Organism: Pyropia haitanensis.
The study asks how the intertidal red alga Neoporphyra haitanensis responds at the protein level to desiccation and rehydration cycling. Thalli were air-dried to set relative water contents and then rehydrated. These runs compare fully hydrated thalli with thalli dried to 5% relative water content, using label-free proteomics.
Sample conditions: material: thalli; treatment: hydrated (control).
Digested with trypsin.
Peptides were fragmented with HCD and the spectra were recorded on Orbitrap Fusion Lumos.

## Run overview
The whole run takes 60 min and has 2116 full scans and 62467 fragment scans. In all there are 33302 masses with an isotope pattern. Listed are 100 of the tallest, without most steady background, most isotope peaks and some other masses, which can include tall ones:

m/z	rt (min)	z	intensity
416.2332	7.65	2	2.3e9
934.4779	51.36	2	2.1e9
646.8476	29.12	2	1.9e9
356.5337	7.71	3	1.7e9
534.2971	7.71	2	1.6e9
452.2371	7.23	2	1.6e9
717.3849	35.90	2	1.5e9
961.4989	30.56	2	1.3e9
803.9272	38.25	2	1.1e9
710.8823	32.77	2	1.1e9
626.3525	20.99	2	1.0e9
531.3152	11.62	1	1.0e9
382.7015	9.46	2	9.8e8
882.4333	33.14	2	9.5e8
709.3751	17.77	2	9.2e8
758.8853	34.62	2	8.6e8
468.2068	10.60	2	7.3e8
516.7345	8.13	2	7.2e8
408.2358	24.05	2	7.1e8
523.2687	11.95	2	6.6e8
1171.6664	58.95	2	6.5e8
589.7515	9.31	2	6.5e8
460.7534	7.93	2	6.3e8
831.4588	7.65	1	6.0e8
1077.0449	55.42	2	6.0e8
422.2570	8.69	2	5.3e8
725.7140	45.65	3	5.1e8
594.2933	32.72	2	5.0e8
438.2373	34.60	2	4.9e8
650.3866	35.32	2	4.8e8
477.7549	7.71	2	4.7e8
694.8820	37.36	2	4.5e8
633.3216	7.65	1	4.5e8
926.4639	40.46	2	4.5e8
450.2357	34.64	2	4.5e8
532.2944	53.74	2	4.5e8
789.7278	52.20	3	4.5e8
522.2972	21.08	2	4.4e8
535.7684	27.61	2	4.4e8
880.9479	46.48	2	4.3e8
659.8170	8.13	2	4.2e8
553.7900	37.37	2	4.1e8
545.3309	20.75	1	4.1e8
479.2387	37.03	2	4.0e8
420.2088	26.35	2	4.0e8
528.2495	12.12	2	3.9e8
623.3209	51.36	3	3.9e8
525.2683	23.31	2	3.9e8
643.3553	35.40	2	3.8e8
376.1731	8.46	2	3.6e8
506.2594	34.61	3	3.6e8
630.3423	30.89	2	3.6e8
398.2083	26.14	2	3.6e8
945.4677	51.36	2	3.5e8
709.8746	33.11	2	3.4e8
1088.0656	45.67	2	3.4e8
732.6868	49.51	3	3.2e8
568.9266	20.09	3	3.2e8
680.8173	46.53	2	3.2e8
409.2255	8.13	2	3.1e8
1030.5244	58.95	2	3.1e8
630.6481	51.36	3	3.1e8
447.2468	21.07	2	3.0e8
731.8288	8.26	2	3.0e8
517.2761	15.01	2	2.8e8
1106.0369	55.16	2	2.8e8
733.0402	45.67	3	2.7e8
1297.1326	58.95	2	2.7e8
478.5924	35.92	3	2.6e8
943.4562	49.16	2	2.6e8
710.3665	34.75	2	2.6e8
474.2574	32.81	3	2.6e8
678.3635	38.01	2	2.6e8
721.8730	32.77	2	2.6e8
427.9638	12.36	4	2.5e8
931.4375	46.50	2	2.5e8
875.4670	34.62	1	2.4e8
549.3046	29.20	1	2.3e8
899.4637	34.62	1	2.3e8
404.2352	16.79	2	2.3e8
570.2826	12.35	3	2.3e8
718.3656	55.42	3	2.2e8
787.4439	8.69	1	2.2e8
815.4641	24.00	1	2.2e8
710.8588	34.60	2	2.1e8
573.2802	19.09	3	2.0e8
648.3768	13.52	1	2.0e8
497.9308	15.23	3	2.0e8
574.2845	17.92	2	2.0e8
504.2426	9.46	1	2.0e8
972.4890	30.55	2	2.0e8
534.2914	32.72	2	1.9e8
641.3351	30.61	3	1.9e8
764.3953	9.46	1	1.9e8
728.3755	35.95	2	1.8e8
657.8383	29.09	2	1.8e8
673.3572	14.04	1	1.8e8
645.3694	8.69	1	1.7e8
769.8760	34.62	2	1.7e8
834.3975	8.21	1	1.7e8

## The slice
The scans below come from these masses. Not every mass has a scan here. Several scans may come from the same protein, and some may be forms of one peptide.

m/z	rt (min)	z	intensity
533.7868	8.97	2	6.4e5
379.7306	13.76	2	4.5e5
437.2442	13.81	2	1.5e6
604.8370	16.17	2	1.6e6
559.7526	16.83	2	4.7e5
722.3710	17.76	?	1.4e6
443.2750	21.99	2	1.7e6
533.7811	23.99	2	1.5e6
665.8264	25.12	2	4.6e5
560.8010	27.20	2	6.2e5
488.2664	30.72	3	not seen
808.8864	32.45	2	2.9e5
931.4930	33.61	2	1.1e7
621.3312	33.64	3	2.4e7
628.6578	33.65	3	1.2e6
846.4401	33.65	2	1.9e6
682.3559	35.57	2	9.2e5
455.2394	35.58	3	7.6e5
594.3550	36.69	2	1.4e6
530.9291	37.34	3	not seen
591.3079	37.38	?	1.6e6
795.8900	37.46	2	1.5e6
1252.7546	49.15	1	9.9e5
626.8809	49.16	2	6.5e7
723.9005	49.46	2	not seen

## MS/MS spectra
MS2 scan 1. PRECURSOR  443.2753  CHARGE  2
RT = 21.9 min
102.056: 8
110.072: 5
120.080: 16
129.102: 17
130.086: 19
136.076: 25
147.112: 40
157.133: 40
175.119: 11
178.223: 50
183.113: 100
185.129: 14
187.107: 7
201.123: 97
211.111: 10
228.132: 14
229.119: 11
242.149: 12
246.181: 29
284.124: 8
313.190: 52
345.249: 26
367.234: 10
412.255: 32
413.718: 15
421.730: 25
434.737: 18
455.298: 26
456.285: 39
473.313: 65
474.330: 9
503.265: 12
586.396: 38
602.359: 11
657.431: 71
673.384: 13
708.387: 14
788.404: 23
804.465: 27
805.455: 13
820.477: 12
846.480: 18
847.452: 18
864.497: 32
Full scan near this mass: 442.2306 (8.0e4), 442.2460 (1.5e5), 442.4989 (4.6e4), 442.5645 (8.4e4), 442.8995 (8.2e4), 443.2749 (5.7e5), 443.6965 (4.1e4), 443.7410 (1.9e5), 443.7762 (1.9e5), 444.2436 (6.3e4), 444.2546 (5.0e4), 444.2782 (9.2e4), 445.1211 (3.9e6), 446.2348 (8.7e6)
Leading candidate: EVAIQVVK (confidence 0.98)
Fragment assignments: y1 = 147.112 | y2 = 246.181 | y3 = 345.249 | y4 = 473.313 | y5 = 586.396 | y6 = 657.431 | b2 = 229.119 | y1-H2O = 129.102 | y1-NH3 = 130.086 | y4-H2O = 455.298 | y4-NH3 = 456.285 | b2-H2O = 211.111 | a1 = 102.056 | a2 = 201.123 | internal AIQ = 313.190 | internal VAIQ = 412.255

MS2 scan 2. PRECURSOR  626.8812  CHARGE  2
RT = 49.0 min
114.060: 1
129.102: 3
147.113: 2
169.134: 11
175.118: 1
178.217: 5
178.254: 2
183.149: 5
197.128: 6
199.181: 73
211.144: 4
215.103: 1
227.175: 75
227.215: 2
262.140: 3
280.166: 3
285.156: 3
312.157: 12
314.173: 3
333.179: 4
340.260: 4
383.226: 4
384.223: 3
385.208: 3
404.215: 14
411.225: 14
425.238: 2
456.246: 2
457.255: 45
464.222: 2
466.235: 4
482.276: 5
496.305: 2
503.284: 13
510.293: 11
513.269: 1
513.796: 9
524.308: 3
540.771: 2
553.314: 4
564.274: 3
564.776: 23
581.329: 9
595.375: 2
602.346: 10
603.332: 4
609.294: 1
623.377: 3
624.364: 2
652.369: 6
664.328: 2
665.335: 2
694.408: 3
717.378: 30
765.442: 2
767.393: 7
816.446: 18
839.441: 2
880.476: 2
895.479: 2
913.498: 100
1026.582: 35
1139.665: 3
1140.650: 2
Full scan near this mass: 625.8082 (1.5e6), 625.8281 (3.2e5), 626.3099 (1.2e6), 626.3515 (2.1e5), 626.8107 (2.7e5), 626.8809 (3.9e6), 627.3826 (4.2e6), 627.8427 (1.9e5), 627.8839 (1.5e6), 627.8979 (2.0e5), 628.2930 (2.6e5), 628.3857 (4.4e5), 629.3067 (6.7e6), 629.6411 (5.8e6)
Leading candidate: IILPVDVVAADK (confidence 0.99)
Fragment assignments: y1 = 147.113 | y2 = 262.140 | y3 = 333.179 | y4 = 404.215 | y5 = 503.284 | y6 = 602.346 | y7 = 717.378 | y8 = 816.446 | y9 = 913.498 | y9++ = 457.255 | y10 = 1026.582 | y10++ = 513.796 | y11 = 1139.665 | b2 = 227.175 | b3 = 340.260 | y1-H2O = 129.102 | a2 = 199.181 | internal PV-CO = 169.134 | internal LP-CO = 183.149 | internal PV = 197.128 | internal LP = 211.144 | internal VD = 215.103 | internal PVD = 312.157 | internal VDV = 314.173 | internal DVVA = 385.208 | internal PVDV = 411.225 | internal LPVD = 425.238 | internal PVDVV = 510.293 | internal PVDVVA = 581.329

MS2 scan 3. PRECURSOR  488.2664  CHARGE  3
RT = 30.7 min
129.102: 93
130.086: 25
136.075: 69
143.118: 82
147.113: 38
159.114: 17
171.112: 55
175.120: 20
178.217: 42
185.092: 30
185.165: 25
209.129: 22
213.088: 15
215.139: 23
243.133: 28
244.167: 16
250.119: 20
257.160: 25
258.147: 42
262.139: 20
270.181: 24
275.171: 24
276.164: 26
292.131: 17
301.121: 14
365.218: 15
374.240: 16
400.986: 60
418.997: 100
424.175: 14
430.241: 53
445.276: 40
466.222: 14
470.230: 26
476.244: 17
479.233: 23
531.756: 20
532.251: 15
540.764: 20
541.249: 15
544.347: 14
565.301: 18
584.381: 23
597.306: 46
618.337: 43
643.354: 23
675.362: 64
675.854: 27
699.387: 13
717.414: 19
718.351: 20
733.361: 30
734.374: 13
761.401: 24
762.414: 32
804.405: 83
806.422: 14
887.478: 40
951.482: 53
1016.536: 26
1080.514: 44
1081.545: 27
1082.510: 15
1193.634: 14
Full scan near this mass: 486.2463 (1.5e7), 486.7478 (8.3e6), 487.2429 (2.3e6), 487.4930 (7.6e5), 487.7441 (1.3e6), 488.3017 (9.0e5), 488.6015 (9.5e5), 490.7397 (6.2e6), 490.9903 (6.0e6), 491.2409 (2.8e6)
Leading candidate: IGVIESM(+15.99)LDKVDK (confidence 0.99)
Fragment assignments: y1 = 147.113 | y2 = 262.139 | y6 = 717.414 | y8 = 951.482 | y8++ = 476.244 | y9 = 1080.514 | y9++ = 540.764 | y10++ = 597.306 | b2 = 171.112 | b3 = 270.181 | y1-H2O = 129.102 | y1-NH3 = 130.086 | y8-CH4SO = 887.478 | y9-H2O++ = 531.756 | y9-NH3++ = 532.251 | a2 = 143.118

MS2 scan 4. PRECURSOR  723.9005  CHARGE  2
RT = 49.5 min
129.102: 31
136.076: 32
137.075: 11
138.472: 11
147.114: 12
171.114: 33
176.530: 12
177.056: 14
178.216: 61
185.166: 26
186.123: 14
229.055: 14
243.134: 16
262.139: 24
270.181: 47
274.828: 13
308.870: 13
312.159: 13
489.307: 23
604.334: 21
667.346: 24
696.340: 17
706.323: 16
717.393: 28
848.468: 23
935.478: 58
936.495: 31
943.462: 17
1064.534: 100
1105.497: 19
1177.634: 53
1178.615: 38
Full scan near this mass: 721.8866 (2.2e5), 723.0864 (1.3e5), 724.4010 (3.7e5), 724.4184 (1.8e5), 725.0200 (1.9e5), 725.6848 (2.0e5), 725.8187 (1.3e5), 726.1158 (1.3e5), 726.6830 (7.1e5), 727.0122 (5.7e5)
Compared with scan 3, the neutral mass is about 15.99 Da lighter. The peaks in common include scan 3's b2, b3, y1 and y2. Moved by the same mass: that scan's y8 to 935.478, y9 to 1064.534.
Leading candidate: IGVIESMLDKVDK (confidence 0.99)
Fragment assignments: y1 = 147.114 | y2 = 262.139 | y4 = 489.307 | y5 = 604.334 | y7 = 848.468 | y8 = 935.478 | y9 = 1064.534 | y10 = 1177.634 | y12++ = 667.346 | b2 = 171.114 | b3 = 270.181 | y1-H2O = 129.102 | internal IE = 243.134

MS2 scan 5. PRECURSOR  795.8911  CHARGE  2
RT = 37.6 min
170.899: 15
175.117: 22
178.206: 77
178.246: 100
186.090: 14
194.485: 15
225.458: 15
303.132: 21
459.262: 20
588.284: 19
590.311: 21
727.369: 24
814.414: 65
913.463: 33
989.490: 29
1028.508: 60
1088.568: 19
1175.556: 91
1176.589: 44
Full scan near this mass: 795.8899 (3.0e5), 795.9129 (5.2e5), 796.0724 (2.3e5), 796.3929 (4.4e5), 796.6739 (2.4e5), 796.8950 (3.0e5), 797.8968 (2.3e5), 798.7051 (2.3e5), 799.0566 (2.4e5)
Leading candidate: SSAGLFDVSHMGQVR (confidence 0.99)
Fragment assignments: y1 = 175.117 | y4 = 459.262 | y5 = 590.311 | y6 = 727.369 | y7 = 814.414 | y8 = 913.463 | y9 = 1028.508 | y10 = 1175.556 | y10++ = 588.284 | b4 = 303.132

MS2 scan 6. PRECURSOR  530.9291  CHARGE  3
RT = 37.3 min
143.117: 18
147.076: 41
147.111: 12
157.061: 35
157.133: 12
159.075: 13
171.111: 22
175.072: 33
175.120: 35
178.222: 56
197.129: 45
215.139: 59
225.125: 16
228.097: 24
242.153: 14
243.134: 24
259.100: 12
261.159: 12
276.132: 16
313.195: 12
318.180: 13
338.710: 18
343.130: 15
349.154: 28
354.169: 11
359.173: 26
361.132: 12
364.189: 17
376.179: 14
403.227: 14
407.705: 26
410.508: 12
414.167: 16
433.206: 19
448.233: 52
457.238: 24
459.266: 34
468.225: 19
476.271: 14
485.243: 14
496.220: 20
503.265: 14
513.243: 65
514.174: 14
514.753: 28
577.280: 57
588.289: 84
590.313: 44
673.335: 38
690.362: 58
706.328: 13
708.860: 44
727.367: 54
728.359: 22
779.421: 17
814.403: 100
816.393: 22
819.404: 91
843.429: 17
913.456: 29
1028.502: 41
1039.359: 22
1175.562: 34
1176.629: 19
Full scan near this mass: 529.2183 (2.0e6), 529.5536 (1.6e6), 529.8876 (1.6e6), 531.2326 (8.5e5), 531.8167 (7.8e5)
Same neutral mass as scan 5, at another charge and at about the same time. The peaks in common include that scan's y1, y4, y5, y6, y7, y9, y10 and y10++.
Leading candidate: SSAGLFDVSHMGQVR (confidence 0.99)
Fragment assignments: y1 = 175.120 | y4 = 459.266 | y5 = 590.313 | y6 = 727.367 | y6++ = 364.189 | y7 = 814.403 | y7++ = 407.705 | y8++ = 457.238 | y9 = 1028.502 | y9++ = 514.753 | y10 = 1175.562 | y10++ = 588.289 | y12++ = 673.335 | y13++ = 708.860 | b2 = 175.072 | y8-H2O++ = 448.233 | b2-H2O = 157.061 | b3-H2O = 228.097 | a2 = 147.076 | internal SA = 159.075 | internal AGL = 242.153 | internal LF = 261.159 | internal GLF = 318.180

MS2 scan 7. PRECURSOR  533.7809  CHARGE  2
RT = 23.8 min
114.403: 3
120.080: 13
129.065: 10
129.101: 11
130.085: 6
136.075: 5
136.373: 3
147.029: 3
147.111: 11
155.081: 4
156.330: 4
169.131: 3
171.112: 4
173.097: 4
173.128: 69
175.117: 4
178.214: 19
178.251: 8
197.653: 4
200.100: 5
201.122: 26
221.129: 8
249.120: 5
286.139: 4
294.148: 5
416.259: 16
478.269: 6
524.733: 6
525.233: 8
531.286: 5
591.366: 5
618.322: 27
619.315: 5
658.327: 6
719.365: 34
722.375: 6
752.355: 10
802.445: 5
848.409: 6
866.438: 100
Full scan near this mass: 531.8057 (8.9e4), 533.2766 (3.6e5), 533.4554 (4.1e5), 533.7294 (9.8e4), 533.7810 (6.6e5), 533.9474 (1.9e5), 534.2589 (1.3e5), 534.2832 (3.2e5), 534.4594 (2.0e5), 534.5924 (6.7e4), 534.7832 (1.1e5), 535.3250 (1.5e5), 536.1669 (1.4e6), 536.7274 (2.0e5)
Leading candidate: TVFTSDGALR (confidence 0.98)
Fragment assignments: y1 = 175.117 | y4 = 416.259 | y5 = 531.286 | y6 = 618.322 | y7 = 719.365 | y8 = 866.438 | b2 = 201.122 | a2 = 173.128 | internal GA = 129.065 | internal FT-CO = 221.129 | internal FT = 249.120 | imm. F = 120.080

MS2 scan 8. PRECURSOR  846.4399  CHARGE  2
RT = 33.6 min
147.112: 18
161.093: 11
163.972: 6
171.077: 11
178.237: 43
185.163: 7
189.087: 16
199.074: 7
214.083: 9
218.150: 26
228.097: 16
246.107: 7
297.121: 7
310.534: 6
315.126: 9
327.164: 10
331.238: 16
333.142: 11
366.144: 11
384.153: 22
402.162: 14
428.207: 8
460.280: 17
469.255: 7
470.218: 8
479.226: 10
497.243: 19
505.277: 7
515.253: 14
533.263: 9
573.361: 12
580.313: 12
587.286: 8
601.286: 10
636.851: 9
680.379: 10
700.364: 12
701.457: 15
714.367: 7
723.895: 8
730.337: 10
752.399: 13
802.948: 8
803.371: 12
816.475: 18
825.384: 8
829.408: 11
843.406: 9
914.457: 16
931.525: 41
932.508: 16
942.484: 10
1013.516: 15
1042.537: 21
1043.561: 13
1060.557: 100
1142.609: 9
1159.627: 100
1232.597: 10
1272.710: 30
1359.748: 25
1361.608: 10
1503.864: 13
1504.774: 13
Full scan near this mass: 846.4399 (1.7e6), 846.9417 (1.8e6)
Leading candidate: STGSSLVEDDKIELAK (confidence 0.99)
Fragment assignments: y1 = 147.112 | y2 = 218.150 | y3 = 331.238 | y4 = 460.280 | y5 = 573.361 | y6 = 701.457 | y7 = 816.475 | y8 = 931.525 | y9 = 1060.557 | y10 = 1159.627 | y10++ = 580.313 | y11 = 1272.710 | y11++ = 636.851 | y12 = 1359.748 | y12++ = 680.379 | y13++ = 723.895 | y14++ = 752.399 | b2 = 189.087 | b3 = 246.107 | b4 = 333.142 | b6 = 533.263 | b12 = 1232.597 | y9-H2O = 1042.537 | y10-NH3 = 1142.609 | b2-H2O = 171.077 | b3-H2O = 228.097 | b4-H2O = 315.126 | b5-H2O = 402.162 | b6-H2O = 515.253 | a2 = 161.093

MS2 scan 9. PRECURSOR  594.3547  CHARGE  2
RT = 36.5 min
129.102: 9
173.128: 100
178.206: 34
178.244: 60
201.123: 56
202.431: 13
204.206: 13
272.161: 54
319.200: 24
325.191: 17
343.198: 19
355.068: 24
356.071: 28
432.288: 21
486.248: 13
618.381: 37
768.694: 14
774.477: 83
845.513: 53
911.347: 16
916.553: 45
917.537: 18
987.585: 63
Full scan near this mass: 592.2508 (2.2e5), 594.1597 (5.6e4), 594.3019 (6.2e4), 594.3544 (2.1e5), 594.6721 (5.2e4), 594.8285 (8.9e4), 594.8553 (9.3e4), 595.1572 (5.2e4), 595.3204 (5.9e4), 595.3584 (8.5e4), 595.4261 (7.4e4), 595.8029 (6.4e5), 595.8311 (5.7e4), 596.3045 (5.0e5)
Leading candidate: SLAAAGVSVLTAK (confidence 0.99)
Fragment assignments: y3 = 319.200 | y4 = 432.288 | y6 = 618.381 | y8 = 774.477 | y9 = 845.513 | y10 = 916.553 | y11 = 987.585 | b2 = 201.123 | b3 = 272.161 | b4 = 343.198 | y1-H2O = 129.102 | b4-H2O = 325.191 | a2 = 173.128

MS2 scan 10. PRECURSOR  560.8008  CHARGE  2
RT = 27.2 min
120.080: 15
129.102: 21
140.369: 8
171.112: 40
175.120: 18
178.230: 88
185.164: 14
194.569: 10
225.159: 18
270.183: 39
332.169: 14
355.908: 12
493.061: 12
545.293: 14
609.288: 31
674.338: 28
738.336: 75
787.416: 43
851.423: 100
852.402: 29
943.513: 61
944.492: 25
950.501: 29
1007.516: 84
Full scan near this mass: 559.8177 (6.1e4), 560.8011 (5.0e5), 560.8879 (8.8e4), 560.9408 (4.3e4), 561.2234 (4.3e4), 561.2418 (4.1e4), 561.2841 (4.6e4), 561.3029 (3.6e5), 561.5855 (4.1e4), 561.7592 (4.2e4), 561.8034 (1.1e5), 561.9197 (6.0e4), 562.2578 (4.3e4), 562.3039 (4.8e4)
Compared with scan 3, the neutral mass is about 342.19 Da lighter. Shared peaks include scan 3's b2 and b3. Shifted by that mass: that scan's y8 to 609.288 (y5 here), y9 to 738.336 (y6 here).
Leading candidate: IGVIESM(+15.99)LDK (confidence 0.99)
Fragment assignments: y5 = 609.288 | y6 = 738.336 | y7 = 851.423 | y8 = 950.501 | y9 = 1007.516 | b2 = 171.112 | b3 = 270.183 | y1-H2O = 129.102 | y5-CH4SO = 545.293 | y6-CH4SO = 674.338 | y9-CH4SO = 943.513

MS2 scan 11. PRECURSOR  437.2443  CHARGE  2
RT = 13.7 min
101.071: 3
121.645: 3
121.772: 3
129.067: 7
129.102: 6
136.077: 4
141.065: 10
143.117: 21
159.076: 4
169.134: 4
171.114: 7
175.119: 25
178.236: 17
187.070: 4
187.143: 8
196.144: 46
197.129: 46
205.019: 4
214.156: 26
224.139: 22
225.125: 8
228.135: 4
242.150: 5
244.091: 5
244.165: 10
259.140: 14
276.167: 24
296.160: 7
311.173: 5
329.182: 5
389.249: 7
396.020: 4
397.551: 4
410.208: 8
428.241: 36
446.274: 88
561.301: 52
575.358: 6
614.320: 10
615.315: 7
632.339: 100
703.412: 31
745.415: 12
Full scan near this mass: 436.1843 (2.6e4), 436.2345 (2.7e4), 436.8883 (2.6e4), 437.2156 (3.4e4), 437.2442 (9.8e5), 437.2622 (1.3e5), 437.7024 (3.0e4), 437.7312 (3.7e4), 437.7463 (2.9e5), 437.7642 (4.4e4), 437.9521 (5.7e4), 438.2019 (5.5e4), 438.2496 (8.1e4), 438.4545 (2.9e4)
Leading candidate: QLADGITR (confidence 0.99)
Fragment assignments: y1 = 175.119 | y2 = 276.167 | y3 = 389.249 | y4 = 446.274 | y5 = 561.301 | y6 = 632.339 | y7 = 745.415 | b2 = 242.150 | y2-NH3 = 259.140 | y6-H2O = 614.320 | y6-NH3 = 615.315 | b2-H2O = 224.139 | b2-NH3 = 225.125 | b3-NH3 = 296.160 | b4-H2O = 410.208 | a1 = 101.071 | a2 = 214.156 | p-H2O++ = 428.241 | internal GI-CO = 143.117 | internal AD-CO = 159.076 | internal GI = 171.114 | internal AD = 187.070 | internal ADG = 244.091

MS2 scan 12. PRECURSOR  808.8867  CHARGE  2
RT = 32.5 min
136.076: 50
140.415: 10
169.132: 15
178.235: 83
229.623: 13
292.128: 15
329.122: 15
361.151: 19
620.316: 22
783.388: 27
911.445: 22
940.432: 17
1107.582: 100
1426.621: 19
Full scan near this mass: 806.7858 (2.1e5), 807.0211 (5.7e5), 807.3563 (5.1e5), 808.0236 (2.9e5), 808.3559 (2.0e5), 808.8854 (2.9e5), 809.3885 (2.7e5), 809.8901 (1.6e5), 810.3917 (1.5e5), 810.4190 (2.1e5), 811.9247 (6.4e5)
Leading candidate: AGYSMPVQYSSEGIK (confidence 0.90)
Fragment assignments: y7 = 783.388 | y8 = 911.445 | b3 = 292.128 | b4-H2O = 361.151 | imm. Y = 136.076

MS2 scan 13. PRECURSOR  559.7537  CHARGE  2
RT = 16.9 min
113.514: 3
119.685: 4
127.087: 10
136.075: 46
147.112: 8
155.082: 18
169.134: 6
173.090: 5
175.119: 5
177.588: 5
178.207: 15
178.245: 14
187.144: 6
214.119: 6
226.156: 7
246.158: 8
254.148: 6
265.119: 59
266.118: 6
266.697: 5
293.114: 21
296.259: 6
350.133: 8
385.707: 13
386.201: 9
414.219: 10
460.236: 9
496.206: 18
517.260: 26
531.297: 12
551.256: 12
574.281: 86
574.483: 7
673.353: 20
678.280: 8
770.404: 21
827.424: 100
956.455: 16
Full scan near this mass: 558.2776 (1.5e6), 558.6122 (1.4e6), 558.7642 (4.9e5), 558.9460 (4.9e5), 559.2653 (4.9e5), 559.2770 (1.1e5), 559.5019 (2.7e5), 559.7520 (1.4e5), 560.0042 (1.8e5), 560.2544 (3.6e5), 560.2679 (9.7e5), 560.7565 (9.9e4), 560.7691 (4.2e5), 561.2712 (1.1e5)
Leading candidate: none found

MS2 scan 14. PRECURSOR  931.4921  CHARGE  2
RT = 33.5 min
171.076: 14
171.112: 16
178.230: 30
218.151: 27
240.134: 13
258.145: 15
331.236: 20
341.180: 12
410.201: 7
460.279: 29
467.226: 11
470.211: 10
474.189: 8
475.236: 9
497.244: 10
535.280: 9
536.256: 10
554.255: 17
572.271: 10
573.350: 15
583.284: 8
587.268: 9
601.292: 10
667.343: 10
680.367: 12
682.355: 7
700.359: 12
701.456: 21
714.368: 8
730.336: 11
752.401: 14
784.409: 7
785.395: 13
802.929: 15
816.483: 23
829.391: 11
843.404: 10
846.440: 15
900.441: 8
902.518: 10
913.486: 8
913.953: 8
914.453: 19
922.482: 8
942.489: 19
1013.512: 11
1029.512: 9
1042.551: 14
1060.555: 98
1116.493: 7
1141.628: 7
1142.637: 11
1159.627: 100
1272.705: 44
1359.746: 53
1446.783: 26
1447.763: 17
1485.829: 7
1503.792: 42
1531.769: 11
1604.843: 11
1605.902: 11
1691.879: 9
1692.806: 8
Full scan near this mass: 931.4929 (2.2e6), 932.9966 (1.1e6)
Compared with scan 8, this peptide measures about 170.10 Da heavier. Recurring here: that scan's y6, y7, y9, y10, y11, y12, y12++ and y14++.
Leading candidate: GLSTGSSLVEDDKIELAK (confidence 0.99)
Fragment assignments: y2 = 218.151 | y3 = 331.236 | y4 = 460.279 | y6 = 701.456 | y7 = 816.483 | y9 = 1060.555 | y10 = 1159.627 | y11 = 1272.705 | y12 = 1359.746 | y12++ = 680.367 | y13 = 1446.783 | y14 = 1503.792 | y14++ = 752.401 | y15 = 1604.843 | y15++ = 802.929 | y16 = 1691.879 | y16++ = 846.440 | b2 = 171.112 | b3 = 258.145 | b15 = 1531.769 | y8-H2O = 913.486 | y9-H2O = 1042.551 | y10-H2O = 1141.628 | b3-H2O = 240.134 | b4-H2O = 341.180 | b7-H2O = 572.271 | b9-H2O = 784.409 | p-H2O++ = 922.482

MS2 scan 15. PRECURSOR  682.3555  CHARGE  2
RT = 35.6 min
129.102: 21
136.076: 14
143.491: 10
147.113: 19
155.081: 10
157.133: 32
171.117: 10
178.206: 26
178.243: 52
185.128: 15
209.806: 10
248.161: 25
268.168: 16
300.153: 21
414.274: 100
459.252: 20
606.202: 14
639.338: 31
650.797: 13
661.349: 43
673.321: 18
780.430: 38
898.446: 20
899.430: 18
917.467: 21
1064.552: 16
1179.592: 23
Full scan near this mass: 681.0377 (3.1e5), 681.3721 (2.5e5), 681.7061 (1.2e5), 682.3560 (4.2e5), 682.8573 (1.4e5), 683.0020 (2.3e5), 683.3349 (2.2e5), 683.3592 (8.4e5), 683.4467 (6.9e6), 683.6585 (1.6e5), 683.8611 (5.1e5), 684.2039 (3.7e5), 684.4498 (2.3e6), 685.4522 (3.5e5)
Leading candidate: AIDFHTNVFATK (confidence 0.99)
Fragment assignments: y1 = 147.113 | y2 = 248.161 | y7 = 780.430 | y8 = 917.467 | y8++ = 459.252 | y9 = 1064.552 | y10 = 1179.592 | b2 = 185.128 | b3 = 300.153 | b8 = 898.446 | y1-H2O = 129.102 | a2 = 157.133

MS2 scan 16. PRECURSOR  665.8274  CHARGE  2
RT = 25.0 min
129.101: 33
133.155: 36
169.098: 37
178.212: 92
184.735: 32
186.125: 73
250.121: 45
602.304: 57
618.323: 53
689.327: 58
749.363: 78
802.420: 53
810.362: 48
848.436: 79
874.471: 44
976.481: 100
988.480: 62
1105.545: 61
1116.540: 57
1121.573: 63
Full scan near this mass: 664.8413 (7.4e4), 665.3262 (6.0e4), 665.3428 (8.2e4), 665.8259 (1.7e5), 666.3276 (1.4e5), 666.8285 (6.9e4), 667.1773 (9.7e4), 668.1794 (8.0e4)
Leading candidate: AGPEQVMEGSGIR (confidence 0.90)
Fragment assignments: y6 = 618.323 | y7 = 749.363 | y8 = 848.436 | y9 = 976.481 | y10 = 1105.545

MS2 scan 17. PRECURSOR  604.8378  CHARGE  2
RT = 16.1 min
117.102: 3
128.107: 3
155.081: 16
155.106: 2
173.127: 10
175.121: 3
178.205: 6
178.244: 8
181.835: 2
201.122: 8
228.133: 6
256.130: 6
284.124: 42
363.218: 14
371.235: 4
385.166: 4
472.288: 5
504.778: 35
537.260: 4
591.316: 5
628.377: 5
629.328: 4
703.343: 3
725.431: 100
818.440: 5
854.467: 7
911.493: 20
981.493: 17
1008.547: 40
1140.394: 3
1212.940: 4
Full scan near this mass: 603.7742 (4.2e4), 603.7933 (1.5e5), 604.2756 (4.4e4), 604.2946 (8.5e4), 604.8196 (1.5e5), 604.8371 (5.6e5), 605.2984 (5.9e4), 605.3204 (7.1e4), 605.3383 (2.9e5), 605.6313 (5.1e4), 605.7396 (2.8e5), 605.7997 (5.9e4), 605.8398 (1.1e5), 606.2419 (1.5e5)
Leading candidate: VTPGEPGVTPVR (confidence 0.99)
Fragment assignments: y1 = 175.121 | y3 = 371.235 | y4 = 472.288 | y6 = 628.377 | y7 = 725.431 | y7++ = 363.218 | y8 = 854.467 | y9 = 911.493 | y10 = 1008.547 | y10++ = 504.778 | b2 = 201.122 | a2 = 173.127 | internal PG = 155.081 | internal TPG = 256.130 | internal PGE = 284.124

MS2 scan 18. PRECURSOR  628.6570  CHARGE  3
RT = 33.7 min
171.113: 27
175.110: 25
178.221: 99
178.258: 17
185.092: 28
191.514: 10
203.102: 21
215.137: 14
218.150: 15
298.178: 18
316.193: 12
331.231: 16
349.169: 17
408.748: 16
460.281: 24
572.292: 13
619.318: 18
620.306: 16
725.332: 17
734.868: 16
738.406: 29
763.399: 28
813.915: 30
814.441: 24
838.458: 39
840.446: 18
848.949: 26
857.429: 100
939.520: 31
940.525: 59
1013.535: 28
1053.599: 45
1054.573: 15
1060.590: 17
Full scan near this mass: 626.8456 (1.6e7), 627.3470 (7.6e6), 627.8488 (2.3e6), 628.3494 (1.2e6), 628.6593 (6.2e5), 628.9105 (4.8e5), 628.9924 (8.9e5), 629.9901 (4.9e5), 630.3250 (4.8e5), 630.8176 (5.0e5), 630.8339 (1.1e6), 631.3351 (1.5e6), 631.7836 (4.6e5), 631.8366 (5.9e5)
Leading candidate: GLSTGSSLVEDDKIELAK and a sodium ion in place of a proton (+21.982 Da), position not fixed by the fragments (confidence 0.40); else something else (confidence 0.60)
Fragment assignments: y2 = 218.150 | y3 = 331.231 | y4 = 460.281 | y7 = 838.458 | y13++ = 734.868 | y14++ = 763.399 | y15++ = 813.915 | y16++ = 857.429 | b2 = 171.113

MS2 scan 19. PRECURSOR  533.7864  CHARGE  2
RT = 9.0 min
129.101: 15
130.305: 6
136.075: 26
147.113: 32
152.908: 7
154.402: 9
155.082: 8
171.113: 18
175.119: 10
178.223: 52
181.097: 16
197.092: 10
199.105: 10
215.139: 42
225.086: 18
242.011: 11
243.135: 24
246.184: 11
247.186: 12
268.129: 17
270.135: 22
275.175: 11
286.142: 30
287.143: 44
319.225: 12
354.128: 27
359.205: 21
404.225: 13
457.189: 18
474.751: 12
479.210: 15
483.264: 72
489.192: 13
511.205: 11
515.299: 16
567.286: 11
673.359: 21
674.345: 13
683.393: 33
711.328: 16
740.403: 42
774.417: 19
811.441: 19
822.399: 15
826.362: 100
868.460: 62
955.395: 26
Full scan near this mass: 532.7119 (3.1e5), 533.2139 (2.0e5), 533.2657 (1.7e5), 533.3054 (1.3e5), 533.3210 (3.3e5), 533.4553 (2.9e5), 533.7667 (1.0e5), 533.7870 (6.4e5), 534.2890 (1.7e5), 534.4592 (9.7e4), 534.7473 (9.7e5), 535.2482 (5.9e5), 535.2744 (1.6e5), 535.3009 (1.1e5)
Leading candidate: TPGAGPVQPSR (confidence 0.95)
Fragment assignments: y1 = 175.119 | y3 = 359.205 | y6 = 683.393 | y7 = 740.403 | y8 = 811.441 | y9 = 868.460 | y10++ = 483.264 | b2 = 199.105 | y10-NH3++ = 474.751 | b2-H2O = 181.097 | a2 = 171.113

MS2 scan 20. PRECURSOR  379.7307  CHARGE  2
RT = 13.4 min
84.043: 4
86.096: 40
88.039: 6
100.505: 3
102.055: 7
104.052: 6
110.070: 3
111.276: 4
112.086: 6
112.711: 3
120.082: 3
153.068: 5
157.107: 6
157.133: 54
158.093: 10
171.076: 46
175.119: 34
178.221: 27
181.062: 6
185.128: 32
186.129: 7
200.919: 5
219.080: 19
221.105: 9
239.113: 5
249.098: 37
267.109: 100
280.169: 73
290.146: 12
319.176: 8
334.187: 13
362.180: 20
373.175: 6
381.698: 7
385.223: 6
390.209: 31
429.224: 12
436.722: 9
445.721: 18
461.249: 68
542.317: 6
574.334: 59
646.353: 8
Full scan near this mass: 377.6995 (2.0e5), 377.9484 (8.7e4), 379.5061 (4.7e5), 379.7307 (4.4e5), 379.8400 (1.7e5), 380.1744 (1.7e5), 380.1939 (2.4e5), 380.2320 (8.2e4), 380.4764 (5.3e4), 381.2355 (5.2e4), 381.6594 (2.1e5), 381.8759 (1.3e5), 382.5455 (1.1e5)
Leading candidate: ALLAASGR (confidence 0.85); else something else (confidence 0.15)
Fragment assignments: y1 = 175.119 | y3 = 319.176 | y4 = 390.209 | y5 = 461.249 | y6 = 574.334 | b2 = 185.128 | y1-H2O = 157.107 | y1-NH3 = 158.093 | a2 = 157.133 | imm. L/I = 86.096 | imm. R-NH3 = 112.086

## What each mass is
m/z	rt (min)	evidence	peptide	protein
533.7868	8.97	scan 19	TPGAGPVQPSR	Uncharacterized protein (A0ACC3BQK3)
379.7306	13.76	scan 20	ALLAASGR	Uncharacterized protein (A0ACC3CC29)
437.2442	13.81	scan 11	QLADGITR	Uncharacterized protein (A0ACC3BKU8)
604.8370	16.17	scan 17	VTPGEPGVTPVR	Uncharacterized protein (A0ACC3CC29)
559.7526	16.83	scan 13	unknown	-
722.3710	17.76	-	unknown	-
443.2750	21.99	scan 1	EVAIQVVK	Uncharacterized protein (A0ACC3BKU8)
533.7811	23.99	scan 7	TVFTSDGALR	Uncharacterized protein (A0ACC3CC29)
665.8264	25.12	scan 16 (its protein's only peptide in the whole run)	AGPEQVMEGSGIR	Uncharacterized protein (A0ACC3CCI9) (rests on one peptide)
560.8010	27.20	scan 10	IGVIESM(+15.99)LDK	Phosphoglycerate kinase (B0M0U3)
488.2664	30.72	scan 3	IGVIESM(+15.99)LDKVDK	Phosphoglycerate kinase (B0M0U3)
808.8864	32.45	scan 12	AGYSMPVQYSSEGIK	Uncharacterized protein (A0ACC3BKU8)
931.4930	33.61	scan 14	GLSTGSSLVEDDKIELAK	Phosphoglycerate kinase (B0M0U3)
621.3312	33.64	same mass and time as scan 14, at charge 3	GLSTGSSLVEDDKIELAK	Phosphoglycerate kinase (B0M0U3)
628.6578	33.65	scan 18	GLSTGSSLVEDDKIELAK + a sodium ion in place of a proton (+21.982 Da) (site open) (only a guess)	Phosphoglycerate kinase (B0M0U3), if the peptide is right
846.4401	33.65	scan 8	STGSSLVEDDKIELAK	Phosphoglycerate kinase (B0M0U3)
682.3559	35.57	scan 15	AIDFHTNVFATK	Uncharacterized protein (A0ACC3CC29)
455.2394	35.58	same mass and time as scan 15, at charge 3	AIDFHTNVFATK	Uncharacterized protein (A0ACC3CC29)
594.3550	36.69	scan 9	SLAAAGVSVLTAK	Uncharacterized protein (A0ACC3CC29)
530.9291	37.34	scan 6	SSAGLFDVSHMGQVR	Uncharacterized protein (A0ACC3BKU8)
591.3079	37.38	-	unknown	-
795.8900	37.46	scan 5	SSAGLFDVSHMGQVR	Uncharacterized protein (A0ACC3BKU8)
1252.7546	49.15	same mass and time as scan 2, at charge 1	IILPVDVVAADK	Phosphoglycerate kinase (B0M0U3)
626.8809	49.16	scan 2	IILPVDVVAADK	Phosphoglycerate kinase (B0M0U3)
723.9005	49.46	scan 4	IGVIESMLDKVDK	Phosphoglycerate kinase (B0M0U3)

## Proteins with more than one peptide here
- Scans 1, 5, 6, 11 and 12: 4 peptides of Uncharacterized protein (I4F81_001143, A0ACC3BKU8, Pyropia yezoensis). These scans cover residues 71-85, 93-107, 297-304 and 371-378 of its 391 residues.
- Scans 2, 3, 4, 8, 10 and 14: 5 peptides of Phosphoglycerate kinase (B0M0U3, Pyropia yezoensis). These scans cover residues 263-275, 291-308 and 321-332 of its 457 residues. Scan 18 may belong here too.
- Scans 7, 9, 15, 17 and 20: 5 peptides of Uncharacterized protein (I4F81_010057, A0ACC3CC29, Pyropia yezoensis). These scans cover residues 148-155, 200-212, 254-263 and 324-347 of its 584 residues.